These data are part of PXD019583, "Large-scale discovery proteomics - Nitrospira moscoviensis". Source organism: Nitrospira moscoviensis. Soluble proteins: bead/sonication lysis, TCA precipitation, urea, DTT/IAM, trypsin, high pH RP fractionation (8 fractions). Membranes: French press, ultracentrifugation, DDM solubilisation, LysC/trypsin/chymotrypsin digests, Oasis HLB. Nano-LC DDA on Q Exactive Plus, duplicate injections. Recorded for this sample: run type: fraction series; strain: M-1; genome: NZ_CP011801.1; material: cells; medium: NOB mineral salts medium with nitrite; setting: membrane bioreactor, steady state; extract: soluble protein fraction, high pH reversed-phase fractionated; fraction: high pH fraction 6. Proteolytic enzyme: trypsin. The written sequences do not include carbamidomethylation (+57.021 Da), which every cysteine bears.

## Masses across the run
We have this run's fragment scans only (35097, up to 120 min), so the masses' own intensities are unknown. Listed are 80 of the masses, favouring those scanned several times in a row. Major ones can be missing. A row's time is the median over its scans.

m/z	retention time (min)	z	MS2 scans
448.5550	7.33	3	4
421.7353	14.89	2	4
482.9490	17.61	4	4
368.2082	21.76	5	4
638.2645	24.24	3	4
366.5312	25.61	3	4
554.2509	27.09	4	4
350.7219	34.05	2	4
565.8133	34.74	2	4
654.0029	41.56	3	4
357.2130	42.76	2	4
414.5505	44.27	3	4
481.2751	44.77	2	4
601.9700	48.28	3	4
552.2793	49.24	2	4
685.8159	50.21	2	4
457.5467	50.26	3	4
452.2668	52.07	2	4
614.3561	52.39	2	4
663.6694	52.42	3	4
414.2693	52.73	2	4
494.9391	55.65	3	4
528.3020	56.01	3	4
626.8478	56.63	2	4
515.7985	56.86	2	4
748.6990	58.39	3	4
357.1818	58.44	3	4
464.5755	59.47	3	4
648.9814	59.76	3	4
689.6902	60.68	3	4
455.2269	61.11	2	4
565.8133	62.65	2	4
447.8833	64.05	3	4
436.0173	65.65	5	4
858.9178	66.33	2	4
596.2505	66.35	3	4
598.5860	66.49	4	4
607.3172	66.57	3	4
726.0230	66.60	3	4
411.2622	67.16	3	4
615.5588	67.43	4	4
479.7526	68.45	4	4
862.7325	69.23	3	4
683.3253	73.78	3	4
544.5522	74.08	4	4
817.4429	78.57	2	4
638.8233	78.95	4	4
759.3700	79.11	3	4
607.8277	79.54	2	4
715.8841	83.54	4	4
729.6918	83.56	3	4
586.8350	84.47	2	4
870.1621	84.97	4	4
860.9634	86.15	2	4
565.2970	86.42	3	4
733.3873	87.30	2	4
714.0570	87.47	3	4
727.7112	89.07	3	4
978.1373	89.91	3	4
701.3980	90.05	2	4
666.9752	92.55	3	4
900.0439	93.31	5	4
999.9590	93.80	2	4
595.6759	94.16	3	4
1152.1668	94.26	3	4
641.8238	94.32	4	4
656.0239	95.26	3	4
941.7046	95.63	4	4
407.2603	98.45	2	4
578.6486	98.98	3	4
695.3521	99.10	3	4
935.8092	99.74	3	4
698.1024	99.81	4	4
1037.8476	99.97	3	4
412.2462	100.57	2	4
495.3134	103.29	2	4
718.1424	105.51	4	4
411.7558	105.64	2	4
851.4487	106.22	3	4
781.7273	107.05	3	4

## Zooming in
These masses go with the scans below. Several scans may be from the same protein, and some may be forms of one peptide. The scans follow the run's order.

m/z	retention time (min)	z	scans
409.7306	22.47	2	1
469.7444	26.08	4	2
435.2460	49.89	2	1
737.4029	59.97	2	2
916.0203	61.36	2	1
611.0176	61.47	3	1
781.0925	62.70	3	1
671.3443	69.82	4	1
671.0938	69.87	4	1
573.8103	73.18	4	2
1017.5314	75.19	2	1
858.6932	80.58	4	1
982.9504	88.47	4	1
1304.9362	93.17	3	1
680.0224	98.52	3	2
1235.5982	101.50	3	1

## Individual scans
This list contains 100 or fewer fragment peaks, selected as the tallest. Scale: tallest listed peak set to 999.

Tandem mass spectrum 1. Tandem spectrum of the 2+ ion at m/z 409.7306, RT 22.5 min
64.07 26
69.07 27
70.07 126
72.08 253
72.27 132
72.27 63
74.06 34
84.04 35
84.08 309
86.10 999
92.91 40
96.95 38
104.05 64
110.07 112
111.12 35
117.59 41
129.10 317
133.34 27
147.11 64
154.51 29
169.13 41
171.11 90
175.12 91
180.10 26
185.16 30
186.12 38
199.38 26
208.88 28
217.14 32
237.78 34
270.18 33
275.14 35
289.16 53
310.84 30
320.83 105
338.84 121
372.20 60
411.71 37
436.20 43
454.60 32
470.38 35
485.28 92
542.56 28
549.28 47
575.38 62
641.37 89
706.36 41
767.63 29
Shortlist:
- IGVLM(+15.99)GGR	very strong
Protein: D-alanine--D-alanine ligase (ddlB, A0A0K2G7W2)
Ion assignments: y1 = 175.12 | y3 = 289.16 | y4 = 436.20 | y5 = 549.28 | y5++ = 275.14 | b2 = 171.11 | b3 = 270.18 | y4-CH4SO = 372.20 | y5-CH4SO = 485.28 | y7-CH4SO = 641.37 | immonium V = 72.08 | immonium L/I = 86.10 | immonium M = 104.05

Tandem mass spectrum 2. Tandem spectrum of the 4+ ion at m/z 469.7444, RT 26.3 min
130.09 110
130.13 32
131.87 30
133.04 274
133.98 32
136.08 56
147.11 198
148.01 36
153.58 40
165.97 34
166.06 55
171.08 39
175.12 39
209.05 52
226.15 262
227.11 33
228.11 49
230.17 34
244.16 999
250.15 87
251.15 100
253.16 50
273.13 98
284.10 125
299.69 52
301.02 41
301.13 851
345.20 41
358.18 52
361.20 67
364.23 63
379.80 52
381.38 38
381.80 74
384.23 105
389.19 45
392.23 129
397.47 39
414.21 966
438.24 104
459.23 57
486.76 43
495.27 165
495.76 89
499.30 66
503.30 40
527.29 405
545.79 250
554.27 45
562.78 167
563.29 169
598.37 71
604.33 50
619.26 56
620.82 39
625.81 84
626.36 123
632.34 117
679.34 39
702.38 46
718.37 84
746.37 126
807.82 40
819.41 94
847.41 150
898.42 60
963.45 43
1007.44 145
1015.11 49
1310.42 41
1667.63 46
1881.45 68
Shortlist:
- YHILVCTNSRPPGHPK	very strong
Protein: 2Fe-2S Ferredoxin (NITMOv2_1739, A0A0K2GBB0)
Ion assignments: y1 = 147.11 | y2 = 244.16 | y4 = 438.24 | y9++ = 495.27 | y10++ = 545.79 | y11++ = 625.81 | b2 = 301.13 | b3 = 414.21 | b4 = 527.29 | b5 = 626.36 | y1-NH3 = 130.09 | y2-H2O = 226.15 | y9-NH3++ = 486.76 | a2 = 273.13 | a4 = 499.30 | a5 = 598.37 | HI internal = 251.15 | NSR internal = 358.18 | HIL internal = 364.23 | PPGH internal = 389.19 | TNSR internal = 459.23 | immonium C(cam) = 133.04 | immonium Y = 136.08

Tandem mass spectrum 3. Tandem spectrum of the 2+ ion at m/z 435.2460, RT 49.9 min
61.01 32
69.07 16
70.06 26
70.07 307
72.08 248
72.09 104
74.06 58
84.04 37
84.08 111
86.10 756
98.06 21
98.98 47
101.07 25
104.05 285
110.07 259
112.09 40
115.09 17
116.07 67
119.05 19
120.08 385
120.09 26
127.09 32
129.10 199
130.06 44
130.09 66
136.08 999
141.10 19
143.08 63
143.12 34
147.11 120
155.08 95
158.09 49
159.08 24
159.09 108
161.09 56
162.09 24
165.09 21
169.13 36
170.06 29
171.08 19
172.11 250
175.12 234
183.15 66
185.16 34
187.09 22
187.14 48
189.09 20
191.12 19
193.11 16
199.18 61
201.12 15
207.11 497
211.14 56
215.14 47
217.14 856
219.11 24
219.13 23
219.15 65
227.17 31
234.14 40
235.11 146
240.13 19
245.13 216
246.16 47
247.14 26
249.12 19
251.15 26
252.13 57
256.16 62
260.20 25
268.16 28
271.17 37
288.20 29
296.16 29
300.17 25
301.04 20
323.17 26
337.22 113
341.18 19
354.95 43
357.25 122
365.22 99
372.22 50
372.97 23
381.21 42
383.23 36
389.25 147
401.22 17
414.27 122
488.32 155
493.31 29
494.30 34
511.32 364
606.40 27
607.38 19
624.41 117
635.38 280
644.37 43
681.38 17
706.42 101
Shortlist:
- YAFVTLR	very strong
Protein: YncE family protein (NITMOv2_4499, A0A0K2GIT7)
Ion assignments: y1 = 175.12 | y2 = 288.20 | y3 = 389.25 | y4 = 488.32 | y5 = 635.38 | y6 = 706.42 | b2 = 235.11 | y1-NH3 = 158.09 | y2-NH3 = 271.17 | y3-NH3 = 372.22 | a2 = 207.11 | TL-CO internal = 187.14 | AF-CO internal = 191.12 | VT internal = 201.12 | TL internal = 215.14 | AF internal = 219.11 | FV-CO internal = 219.15 | FV internal = 247.14 | immonium V = 72.08 | immonium T = 74.06 | immonium L/I = 86.10 | immonium R-NH3 = 112.09 | immonium F = 120.08 | immonium Y = 136.08

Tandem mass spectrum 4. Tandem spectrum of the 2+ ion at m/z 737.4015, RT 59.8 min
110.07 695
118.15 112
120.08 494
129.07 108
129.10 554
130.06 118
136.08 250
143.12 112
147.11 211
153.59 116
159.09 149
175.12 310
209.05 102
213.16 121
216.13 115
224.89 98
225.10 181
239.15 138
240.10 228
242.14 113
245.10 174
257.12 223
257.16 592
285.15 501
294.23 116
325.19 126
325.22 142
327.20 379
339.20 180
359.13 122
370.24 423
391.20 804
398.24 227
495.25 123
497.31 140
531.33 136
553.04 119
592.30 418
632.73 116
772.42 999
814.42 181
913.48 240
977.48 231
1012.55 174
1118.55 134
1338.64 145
Shortlist:
- GGGLLVVDVTATPM(+15.99)K	weak
Protein: YncE family protein (NITMOv2_4499, A0A0K2GIT7), if the peptide is right
Ion assignments: y1 = 147.11 | y3 = 391.20 | y9 = 977.48 | b4 = 285.15 | b5 = 398.24 | b6 = 497.31 | y1-H2O = 129.10 | y3-CH4SO = 327.20 | y8-CH4SO = 814.42 | y10-CH4SO = 1012.55 | a4 = 257.16 | a5 = 370.24

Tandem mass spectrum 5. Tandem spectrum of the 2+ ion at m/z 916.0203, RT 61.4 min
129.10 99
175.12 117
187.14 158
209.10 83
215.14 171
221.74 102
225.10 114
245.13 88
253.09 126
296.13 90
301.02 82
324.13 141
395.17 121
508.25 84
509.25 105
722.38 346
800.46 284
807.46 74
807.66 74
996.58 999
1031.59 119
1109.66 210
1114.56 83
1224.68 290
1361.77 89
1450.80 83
Shortlist:
- TLLAAHDIPVPAGTVVTR	strong
Protein: D-alanine--D-alanine ligase (ddlB, A0A0K2G7W2)
Ion assignments: y1 = 175.12 | y8 = 800.46 | y10 = 996.58 | y11 = 1109.66 | y12 = 1224.68 | b2 = 215.14 | b7 = 722.38 | b10 = 1031.59 | a2 = 187.14 | AH internal = 209.10 | HD-CO internal = 225.10 | HD internal = 253.09 | AHD internal = 324.13 | AAHD internal = 395.17

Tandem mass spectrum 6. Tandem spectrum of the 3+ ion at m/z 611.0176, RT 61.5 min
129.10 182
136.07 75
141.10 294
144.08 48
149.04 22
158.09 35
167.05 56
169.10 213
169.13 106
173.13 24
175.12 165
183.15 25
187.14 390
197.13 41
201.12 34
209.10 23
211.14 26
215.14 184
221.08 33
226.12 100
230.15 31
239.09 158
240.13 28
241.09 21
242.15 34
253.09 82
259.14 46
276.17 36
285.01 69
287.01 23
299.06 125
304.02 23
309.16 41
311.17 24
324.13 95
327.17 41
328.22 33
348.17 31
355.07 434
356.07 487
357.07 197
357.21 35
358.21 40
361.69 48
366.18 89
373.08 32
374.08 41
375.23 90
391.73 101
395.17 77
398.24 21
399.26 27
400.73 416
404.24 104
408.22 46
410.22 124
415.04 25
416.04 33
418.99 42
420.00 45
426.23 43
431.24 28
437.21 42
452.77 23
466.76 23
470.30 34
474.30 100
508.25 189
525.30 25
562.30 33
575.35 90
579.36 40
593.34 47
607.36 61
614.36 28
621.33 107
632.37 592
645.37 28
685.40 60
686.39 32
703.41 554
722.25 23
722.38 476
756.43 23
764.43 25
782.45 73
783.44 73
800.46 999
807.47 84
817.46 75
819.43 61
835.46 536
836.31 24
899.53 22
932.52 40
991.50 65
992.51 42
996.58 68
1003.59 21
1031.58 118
Same neutral mass as scan 5, at another charge and at about the same time. Recurring here: that scan's b2, b7, b10, y1, y8 and y10.
Shortlist:
- TLLAAHDIPVPAGTVVTR	very strong
Protein: D-alanine--D-alanine ligase (ddlB, A0A0K2G7W2)
Ion assignments: y1 = 175.12 | y2 = 276.17 | y3 = 375.23 | y4 = 474.30 | y5 = 575.35 | y6 = 632.37 | y7 = 703.41 | y8 = 800.46 | y8++ = 400.73 | y9 = 899.53 | y10 = 996.58 | b2 = 215.14 | b3 = 328.22 | b4 = 399.26 | b5 = 470.30 | b7 = 722.38 | b7++ = 361.69 | b8 = 835.46 | b9 = 932.52 | b9++ = 466.76 | b10 = 1031.58 | y1-NH3 = 158.09 | y2-NH3 = 259.14 | y3-NH3 = 358.21 | y6-H2O = 614.36 | y7-H2O = 685.40 | y8-H2O = 782.45 | y8-H2O++ = 391.73 | b2-H2O = 197.13 | b8-H2O = 817.46 | a2 = 187.14 | a8 = 807.47 | a10 = 1003.59 | PA-CO internal = 141.10 | PA internal = 169.10 | TV-CO internal = 173.13 | IP-CO internal = 183.15 | TV internal = 201.12 | AH internal = 209.10 | IP internal = 211.14 | PAG internal = 226.12 | HD internal = 253.09 | AHD internal = 324.13 | PAGT internal = 327.17 | GTVV internal = 357.21 | HDI internal = 366.18 | AAHD internal = 395.17 | PAGTV internal = 426.23 | AHDI internal = 437.21 | PAGTVV internal = 525.30

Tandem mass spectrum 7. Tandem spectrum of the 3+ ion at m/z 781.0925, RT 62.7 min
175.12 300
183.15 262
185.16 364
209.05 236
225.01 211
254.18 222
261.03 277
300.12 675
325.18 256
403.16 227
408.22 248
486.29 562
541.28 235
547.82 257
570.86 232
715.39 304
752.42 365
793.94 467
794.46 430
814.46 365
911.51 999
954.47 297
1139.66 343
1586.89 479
Shortlist:
- DVKPDSIPLNTLHPVAGTPLEK	weak
Protein: Biotin synthase (bioB, A0A0K2GA04), if the peptide is right
Ion assignments: y4 = 486.29 | y7 = 715.39 | y8 = 814.46 | y9 = 911.51 | y15 = 1586.89 | y15++ = 793.94 | b3-H2O = 325.18 | PDS internal = 300.12

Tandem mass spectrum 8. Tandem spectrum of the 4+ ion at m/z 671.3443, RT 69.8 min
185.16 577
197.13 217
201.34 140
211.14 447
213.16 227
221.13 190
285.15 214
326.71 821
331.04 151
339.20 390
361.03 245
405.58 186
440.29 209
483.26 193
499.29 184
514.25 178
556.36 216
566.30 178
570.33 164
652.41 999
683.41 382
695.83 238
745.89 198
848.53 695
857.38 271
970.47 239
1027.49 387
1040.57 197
Shortlist:
- AIKQEIPIQICCSLGLMNEHQAK isolated at M+1	strong
Protein: Biotin synthase (bioB, A0A0K2GA04)
Ion assignments: y4 = 483.26 | y7 = 857.38 | y8 = 970.47 | y9 = 1027.49 | y9++ = 514.25 | b5 = 570.33 | b6 = 683.41 | PIQ internal = 339.20

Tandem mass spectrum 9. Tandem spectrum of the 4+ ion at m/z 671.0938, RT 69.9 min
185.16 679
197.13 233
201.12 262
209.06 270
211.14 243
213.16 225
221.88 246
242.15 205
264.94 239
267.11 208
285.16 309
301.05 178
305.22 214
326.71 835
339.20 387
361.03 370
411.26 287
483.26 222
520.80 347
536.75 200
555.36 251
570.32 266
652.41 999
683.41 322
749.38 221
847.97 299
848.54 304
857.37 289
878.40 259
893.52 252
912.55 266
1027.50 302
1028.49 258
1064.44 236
Shortlist:
- AIKQEIPIQICCSLGLMNEHQAK	weak
Protein: Biotin synthase (bioB, A0A0K2GA04), if the peptide is right
Ion assignments: y4 = 483.26 | y9 = 1027.50 | b5 = 570.32 | b6 = 683.41 | y2-NH3 = 201.12

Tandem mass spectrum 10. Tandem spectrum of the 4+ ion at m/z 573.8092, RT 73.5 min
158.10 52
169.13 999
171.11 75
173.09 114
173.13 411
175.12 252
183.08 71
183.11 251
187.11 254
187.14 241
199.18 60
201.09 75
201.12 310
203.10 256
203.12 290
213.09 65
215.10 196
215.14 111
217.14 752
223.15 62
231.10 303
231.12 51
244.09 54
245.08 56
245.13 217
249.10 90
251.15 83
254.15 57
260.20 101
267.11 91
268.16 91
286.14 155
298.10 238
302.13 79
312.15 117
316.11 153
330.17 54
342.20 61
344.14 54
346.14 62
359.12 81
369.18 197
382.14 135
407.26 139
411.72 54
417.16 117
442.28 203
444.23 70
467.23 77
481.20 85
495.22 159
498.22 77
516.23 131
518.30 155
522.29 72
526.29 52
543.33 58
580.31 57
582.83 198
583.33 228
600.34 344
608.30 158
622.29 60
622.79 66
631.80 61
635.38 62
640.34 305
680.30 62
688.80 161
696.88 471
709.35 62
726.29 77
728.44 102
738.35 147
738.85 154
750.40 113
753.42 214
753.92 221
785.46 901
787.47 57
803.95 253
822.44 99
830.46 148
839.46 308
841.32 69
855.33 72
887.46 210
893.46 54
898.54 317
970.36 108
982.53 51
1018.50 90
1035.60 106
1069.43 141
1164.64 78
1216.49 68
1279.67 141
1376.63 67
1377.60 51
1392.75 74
Shortlist:
- VTEADVATILDEHIGKGTPVAR	very strong
Protein: 2Fe-2S Ferredoxin (NITMOv2_1739, A0A0K2GBB0)
Ion assignments: y1 = 175.12 | y4 = 442.28 | y5 = 543.33 | y6 = 600.34 | y7 = 728.44 | y8 = 785.46 | y9 = 898.54 | y10 = 1035.60 | y10++ = 518.30 | y11 = 1164.64 | y11++ = 582.83 | y12 = 1279.67 | y12++ = 640.34 | y13 = 1392.75 | y13++ = 696.88 | y14++ = 753.42 | y15++ = 803.95 | y16++ = 839.46 | b2 = 201.12 | b3 = 330.17 | b5 = 516.23 | y5-NH3 = 526.29 | y16-H2O++ = 830.46 | b2-H2O = 183.11 | b3-H2O = 312.15 | b5-H2O = 498.22 | a2 = 173.13 | PVA internal = 268.16 | ADV internal = 286.14 | EAD-H2O internal = 298.10 | TEA internal = 302.13 | EAD internal = 316.11 | ILD internal = 342.20 | DEH internal = 382.14 | TEAD internal = 417.16 | LDEH internal = 495.22 | y11++ M+1 = 583.33 | y14++ M+1 = 753.92
Likely also present: IMVDENMHDIDFLK (3+), giving b2 = 245.13 | y2 = 260.20 | y3 = 407.26 | y4 = 522.29 | y5 = 635.38 | y6 = 750.40 | y7 = 887.46 | y8 = 1018.50

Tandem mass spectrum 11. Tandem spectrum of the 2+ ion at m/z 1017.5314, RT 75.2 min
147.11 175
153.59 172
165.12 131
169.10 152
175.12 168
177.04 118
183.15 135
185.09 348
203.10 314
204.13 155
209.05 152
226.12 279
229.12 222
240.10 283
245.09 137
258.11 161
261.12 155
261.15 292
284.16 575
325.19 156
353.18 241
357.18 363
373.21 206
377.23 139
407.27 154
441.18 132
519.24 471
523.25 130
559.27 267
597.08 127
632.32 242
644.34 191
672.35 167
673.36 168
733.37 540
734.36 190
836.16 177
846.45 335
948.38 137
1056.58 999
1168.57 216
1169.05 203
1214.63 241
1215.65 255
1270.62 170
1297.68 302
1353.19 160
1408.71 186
Shortlist: no peptide assigned

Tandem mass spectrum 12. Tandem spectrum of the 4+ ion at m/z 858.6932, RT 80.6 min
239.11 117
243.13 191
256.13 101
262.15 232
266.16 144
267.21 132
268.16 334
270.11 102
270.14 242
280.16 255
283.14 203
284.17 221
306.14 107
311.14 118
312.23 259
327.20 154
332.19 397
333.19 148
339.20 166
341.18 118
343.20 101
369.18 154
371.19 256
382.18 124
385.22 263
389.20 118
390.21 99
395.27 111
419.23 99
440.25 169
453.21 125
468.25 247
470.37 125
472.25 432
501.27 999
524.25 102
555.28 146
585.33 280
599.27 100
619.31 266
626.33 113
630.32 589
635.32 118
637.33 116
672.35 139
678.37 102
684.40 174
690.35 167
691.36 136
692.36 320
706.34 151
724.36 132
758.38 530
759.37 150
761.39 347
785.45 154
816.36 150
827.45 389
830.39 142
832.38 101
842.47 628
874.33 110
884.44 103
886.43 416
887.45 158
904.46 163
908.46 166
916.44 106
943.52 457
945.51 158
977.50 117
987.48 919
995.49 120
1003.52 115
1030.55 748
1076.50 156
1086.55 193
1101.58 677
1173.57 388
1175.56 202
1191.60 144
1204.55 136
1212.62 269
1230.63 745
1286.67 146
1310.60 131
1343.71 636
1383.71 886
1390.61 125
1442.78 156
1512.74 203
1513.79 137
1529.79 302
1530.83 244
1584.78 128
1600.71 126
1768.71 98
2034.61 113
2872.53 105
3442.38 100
Shortlist:
- VLVTSTVKPDMSEQGETVSVLEASTGTVLSTHK isolated at M+1	very strong
Protein: YncE family protein (NITMOv2_1877, A0A0K2GCH2)
Ion assignments: y2 = 284.17 | y3 = 385.22 | y4 = 472.25 | y5 = 585.33 | y6 = 684.40 | y7 = 785.45 | y8 = 842.47 | y9 = 943.52 | y10 = 1030.55 | y11 = 1101.58 | y12 = 1230.63 | y13 = 1343.71 | y13++ = 672.35 | y14 = 1442.78 | y15 = 1529.79 | b3 = 312.23 | b14++ = 758.38 | y2-H2O = 266.16 | y12-H2O = 1212.62 | b4-H2O = 395.27 | KPD internal = 341.18 | VTST internal = 389.20 | VKPD internal = 440.25

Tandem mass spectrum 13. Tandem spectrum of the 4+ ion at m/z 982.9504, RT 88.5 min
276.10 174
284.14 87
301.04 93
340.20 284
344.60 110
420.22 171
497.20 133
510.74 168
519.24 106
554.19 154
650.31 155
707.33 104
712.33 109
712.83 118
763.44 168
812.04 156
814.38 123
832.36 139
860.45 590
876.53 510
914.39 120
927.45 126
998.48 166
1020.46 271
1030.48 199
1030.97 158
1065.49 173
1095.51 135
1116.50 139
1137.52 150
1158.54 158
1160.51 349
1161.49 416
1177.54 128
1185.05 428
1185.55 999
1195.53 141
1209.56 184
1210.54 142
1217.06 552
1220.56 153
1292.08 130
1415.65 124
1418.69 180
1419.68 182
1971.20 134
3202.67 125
Shortlist:
- FSFDPEKDVMNLAPM(+15.99)ESGERPDTSPICPITEASSR isolated at M+2	strong
Protein: YncE family protein (NITMOv2_4499, A0A0K2GIT7)
Ion assignments: y4 = 420.22 | y6 = 650.31 | y8 = 860.45 | y9 = 1020.46 | y9++ = 510.74 | y13 = 1418.69 | y19++ = 1030.48 | y22++ = 1217.06 | b4 = 497.20 | b9 = 1065.49 | b12++ = 712.33 | y22-CH4SO++ = 1185.05 | b12++ M+1 = 712.83 | y22-CH4SO++ M+1 = 1185.55

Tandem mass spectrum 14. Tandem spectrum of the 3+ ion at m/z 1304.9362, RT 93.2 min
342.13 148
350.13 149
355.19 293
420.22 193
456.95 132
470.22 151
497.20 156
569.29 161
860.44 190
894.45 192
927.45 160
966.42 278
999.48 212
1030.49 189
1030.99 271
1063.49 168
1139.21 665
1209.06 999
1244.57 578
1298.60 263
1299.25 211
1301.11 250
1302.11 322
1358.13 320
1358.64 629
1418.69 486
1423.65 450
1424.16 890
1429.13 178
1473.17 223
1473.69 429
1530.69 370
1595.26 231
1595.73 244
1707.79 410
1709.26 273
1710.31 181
Shortlist:
- FSFDPEKDVMNLAPMESGERPDTSPICPITEASSR isolated at M+2	strong
Protein: YncE family protein (NITMOv2_4499, A0A0K2GIT7)
Ion assignments: y4 = 420.22 | y8 = 860.44 | y13 = 1418.69 | y19++ = 1030.49 | y22++ = 1209.06 | y23++ = 1244.57 | y24++ = 1301.11 | y25++ = 1358.13 | y27++ = 1473.17 | y28++ = 1530.69 | y31++ = 1707.79 | b4 = 497.20 | b8 = 966.42 | b12 = 1423.65 | parent-NH3+++ = 1298.60 | DPE internal = 342.13 | SFD internal = 350.13 | PEK internal = 355.19 | DPEK internal = 470.22 | PEKDV internal = 569.29 | y19++ M+1 = 1030.99 | y25++ M+1 = 1358.64

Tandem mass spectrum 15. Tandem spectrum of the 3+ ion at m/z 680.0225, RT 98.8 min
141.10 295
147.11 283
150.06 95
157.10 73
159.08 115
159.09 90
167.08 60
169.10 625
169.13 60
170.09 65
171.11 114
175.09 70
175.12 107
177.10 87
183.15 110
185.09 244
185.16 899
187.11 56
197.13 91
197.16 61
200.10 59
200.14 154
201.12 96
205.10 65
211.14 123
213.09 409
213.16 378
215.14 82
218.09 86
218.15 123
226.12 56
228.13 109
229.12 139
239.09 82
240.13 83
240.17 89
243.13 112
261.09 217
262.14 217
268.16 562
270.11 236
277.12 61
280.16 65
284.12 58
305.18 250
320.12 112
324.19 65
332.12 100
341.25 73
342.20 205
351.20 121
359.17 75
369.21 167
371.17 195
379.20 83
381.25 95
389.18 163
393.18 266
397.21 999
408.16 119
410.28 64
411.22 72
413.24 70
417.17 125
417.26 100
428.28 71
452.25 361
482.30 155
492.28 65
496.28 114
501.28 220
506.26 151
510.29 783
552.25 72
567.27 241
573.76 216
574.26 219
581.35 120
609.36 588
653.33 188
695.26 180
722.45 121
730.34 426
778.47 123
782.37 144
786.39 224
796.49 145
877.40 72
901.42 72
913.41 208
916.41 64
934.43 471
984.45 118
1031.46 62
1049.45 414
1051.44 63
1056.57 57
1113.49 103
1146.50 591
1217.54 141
Shortlist:
- VLPAVEIVAPDGFYDFSAK	strong
Protein: D-alanine--D-alanine ligase (ddlB, A0A0K2G7W2)
Ion assignments: y1 = 147.11 | y2 = 218.15 | y3 = 305.18 | y4 = 452.25 | y5 = 567.27 | y6 = 730.34 | y7 = 877.40 | y8 = 934.43 | y9 = 1049.45 | y10 = 1146.50 | y10++ = 573.76 | y11 = 1217.54 | b2 = 213.16 | b4 = 381.25 | b6 = 609.36 | b7 = 722.45 | y2-H2O = 200.14 | y2-NH3 = 201.12 | y8-H2O = 916.41 | a2 = 185.16 | PAV internal = 268.16 | PDG internal = 270.11 | APD internal = 284.12 | DGF internal = 320.12 | VEI-H2O internal = 324.19 | VEI internal = 342.20 | PAVE internal = 397.21 | AVEI internal = 413.24 | PDGF internal = 417.17 | PAVEI internal = 510.29 | PDGFYD internal = 695.26 | y10++ M+1 = 574.26

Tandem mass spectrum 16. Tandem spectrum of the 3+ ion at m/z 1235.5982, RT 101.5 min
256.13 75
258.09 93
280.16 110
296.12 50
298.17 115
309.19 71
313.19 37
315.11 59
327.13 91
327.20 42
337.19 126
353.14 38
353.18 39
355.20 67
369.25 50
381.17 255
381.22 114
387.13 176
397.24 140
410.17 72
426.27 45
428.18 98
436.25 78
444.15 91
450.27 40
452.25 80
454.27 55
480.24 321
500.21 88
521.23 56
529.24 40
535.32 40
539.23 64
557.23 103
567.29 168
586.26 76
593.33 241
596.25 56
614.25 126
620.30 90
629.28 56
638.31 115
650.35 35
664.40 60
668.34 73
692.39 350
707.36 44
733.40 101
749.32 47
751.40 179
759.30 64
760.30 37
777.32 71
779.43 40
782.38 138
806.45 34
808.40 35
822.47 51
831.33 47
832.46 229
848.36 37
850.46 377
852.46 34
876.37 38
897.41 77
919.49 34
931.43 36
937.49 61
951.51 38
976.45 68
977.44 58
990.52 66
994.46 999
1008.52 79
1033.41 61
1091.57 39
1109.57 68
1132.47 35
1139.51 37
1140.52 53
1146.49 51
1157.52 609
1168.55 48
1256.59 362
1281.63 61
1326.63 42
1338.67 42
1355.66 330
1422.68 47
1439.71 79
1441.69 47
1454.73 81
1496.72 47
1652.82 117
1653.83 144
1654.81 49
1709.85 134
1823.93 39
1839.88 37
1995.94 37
Shortlist:
- GTPPGEVLVSATGCLGPCELGPTVVVYPDNTWYAK	very strong
Protein: 2Fe-2S Ferredoxin (NITMOv2_1739, A0A0K2GBB0)
Ion assignments: y3 = 381.22 | y4 = 567.29 | y5 = 668.34 | y6 = 782.38 | y7 = 897.41 | y8 = 994.46 | y9 = 1157.52 | y10 = 1256.59 | y11 = 1355.66 | y12 = 1454.73 | y14 = 1652.82 | y15 = 1709.85 | b3 = 256.13 | b4 = 353.18 | b6 = 539.23 | b7 = 638.31 | b8 = 751.40 | b9 = 850.46 | b10 = 937.49 | b11 = 1008.52 | b12 = 1109.57 | b14 = 1326.63 | b15 = 1439.71 | b16 = 1496.72 | b20 = 1995.94 | y8-H2O = 976.45 | y8-NH3 = 977.44 | y9-H2O = 1139.51 | y9-NH3 = 1140.52 | b6-H2O = 521.23 | b7-H2O = 620.30 | b8-H2O = 733.40 | b9-H2O = 832.46 | b10-H2O = 919.49 | b11-H2O = 990.52 | b12-H2O = 1091.57 | a9 = 822.47 | PC internal = 258.09 | PTV-H2O internal = 280.16 | PTV internal = 298.17 | GPC internal = 315.11 | PDN internal = 327.13 | GPTV internal = 355.20 | PCE internal = 387.13 | PTVV internal = 397.24 | PDNT internal = 428.18 | GPCE internal = 444.15 | PPGEV internal = 480.24 | PCEL internal = 500.21 | PCELG internal = 557.23 | PPGEVL internal = 593.33 | PDNTW internal = 614.25 | y14 M+1 = 1653.83

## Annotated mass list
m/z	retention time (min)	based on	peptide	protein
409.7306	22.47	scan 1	IGVLM(+15.99)GGR	ddlB
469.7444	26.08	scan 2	YHILVCTNSRPPGHPK	2Fe-2S Ferredoxin (A0A0K2GBB0)
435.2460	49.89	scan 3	YAFVTLR	YncE family protein (A0A0K2GIT7)
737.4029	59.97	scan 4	GGGLLVVDVTATPM(+15.99)K (uncertain)	YncE family protein (A0A0K2GIT7), if the peptide is right
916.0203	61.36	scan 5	TLLAAHDIPVPAGTVVTR	ddlB
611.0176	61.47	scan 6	TLLAAHDIPVPAGTVVTR	ddlB
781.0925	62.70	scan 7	DVKPDSIPLNTLHPVAGTPLEK (uncertain)	bioB, if the peptide is right
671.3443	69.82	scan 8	AIKQEIPIQICCSLGLMNEHQAK isolated at M+1	bioB
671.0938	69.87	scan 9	AIKQEIPIQICCSLGLMNEHQAK (uncertain)	bioB, if the peptide is right
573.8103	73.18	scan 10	VTEADVATILDEHIGKGTPVAR	2Fe-2S Ferredoxin (A0A0K2GBB0)
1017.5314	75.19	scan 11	unknown	-
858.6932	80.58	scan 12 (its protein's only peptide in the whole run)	VLVTSTVKPDMSEQGETVSVLEASTGTVLSTHK isolated at M+1	YncE family protein (A0A0K2GCH2) (rests on one peptide)
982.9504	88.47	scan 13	FSFDPEKDVMNLAPM(+15.99)ESGERPDTSPICPITEASSR isolated at M+2	YncE family protein (A0A0K2GIT7)
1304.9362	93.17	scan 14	FSFDPEKDVMNLAPMESGERPDTSPICPITEASSR isolated at M+2	YncE family protein (A0A0K2GIT7)
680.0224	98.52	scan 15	VLPAVEIVAPDGFYDFSAK	ddlB
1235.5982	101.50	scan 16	GTPPGEVLVSATGCLGPCELGPTVVVYPDNTWYAK	2Fe-2S Ferredoxin (A0A0K2GBB0)

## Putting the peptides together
- Scans 1, 5, 6 and 15: 3 peptides of D-alanine--D-alanine ligase (ddlB, A0A0K2G7W2). These scans cover residues 12-19, 109-126 and 206-224 of its 329 residues.
- Scans 2, 10 and 16: 3 peptides of 2Fe-2S Ferredoxin (NITMOv2_1739, A0A0K2GBB0). These scans cover residues 6-21 and 44-100 of its 108 residues.
- Scans 3, 13 and 14: 2 peptides of YncE family protein (NITMOv2_4499, A0A0K2GIT7). These scans cover residues 164-205 of its 412 residues. Scan 4 may belong here too.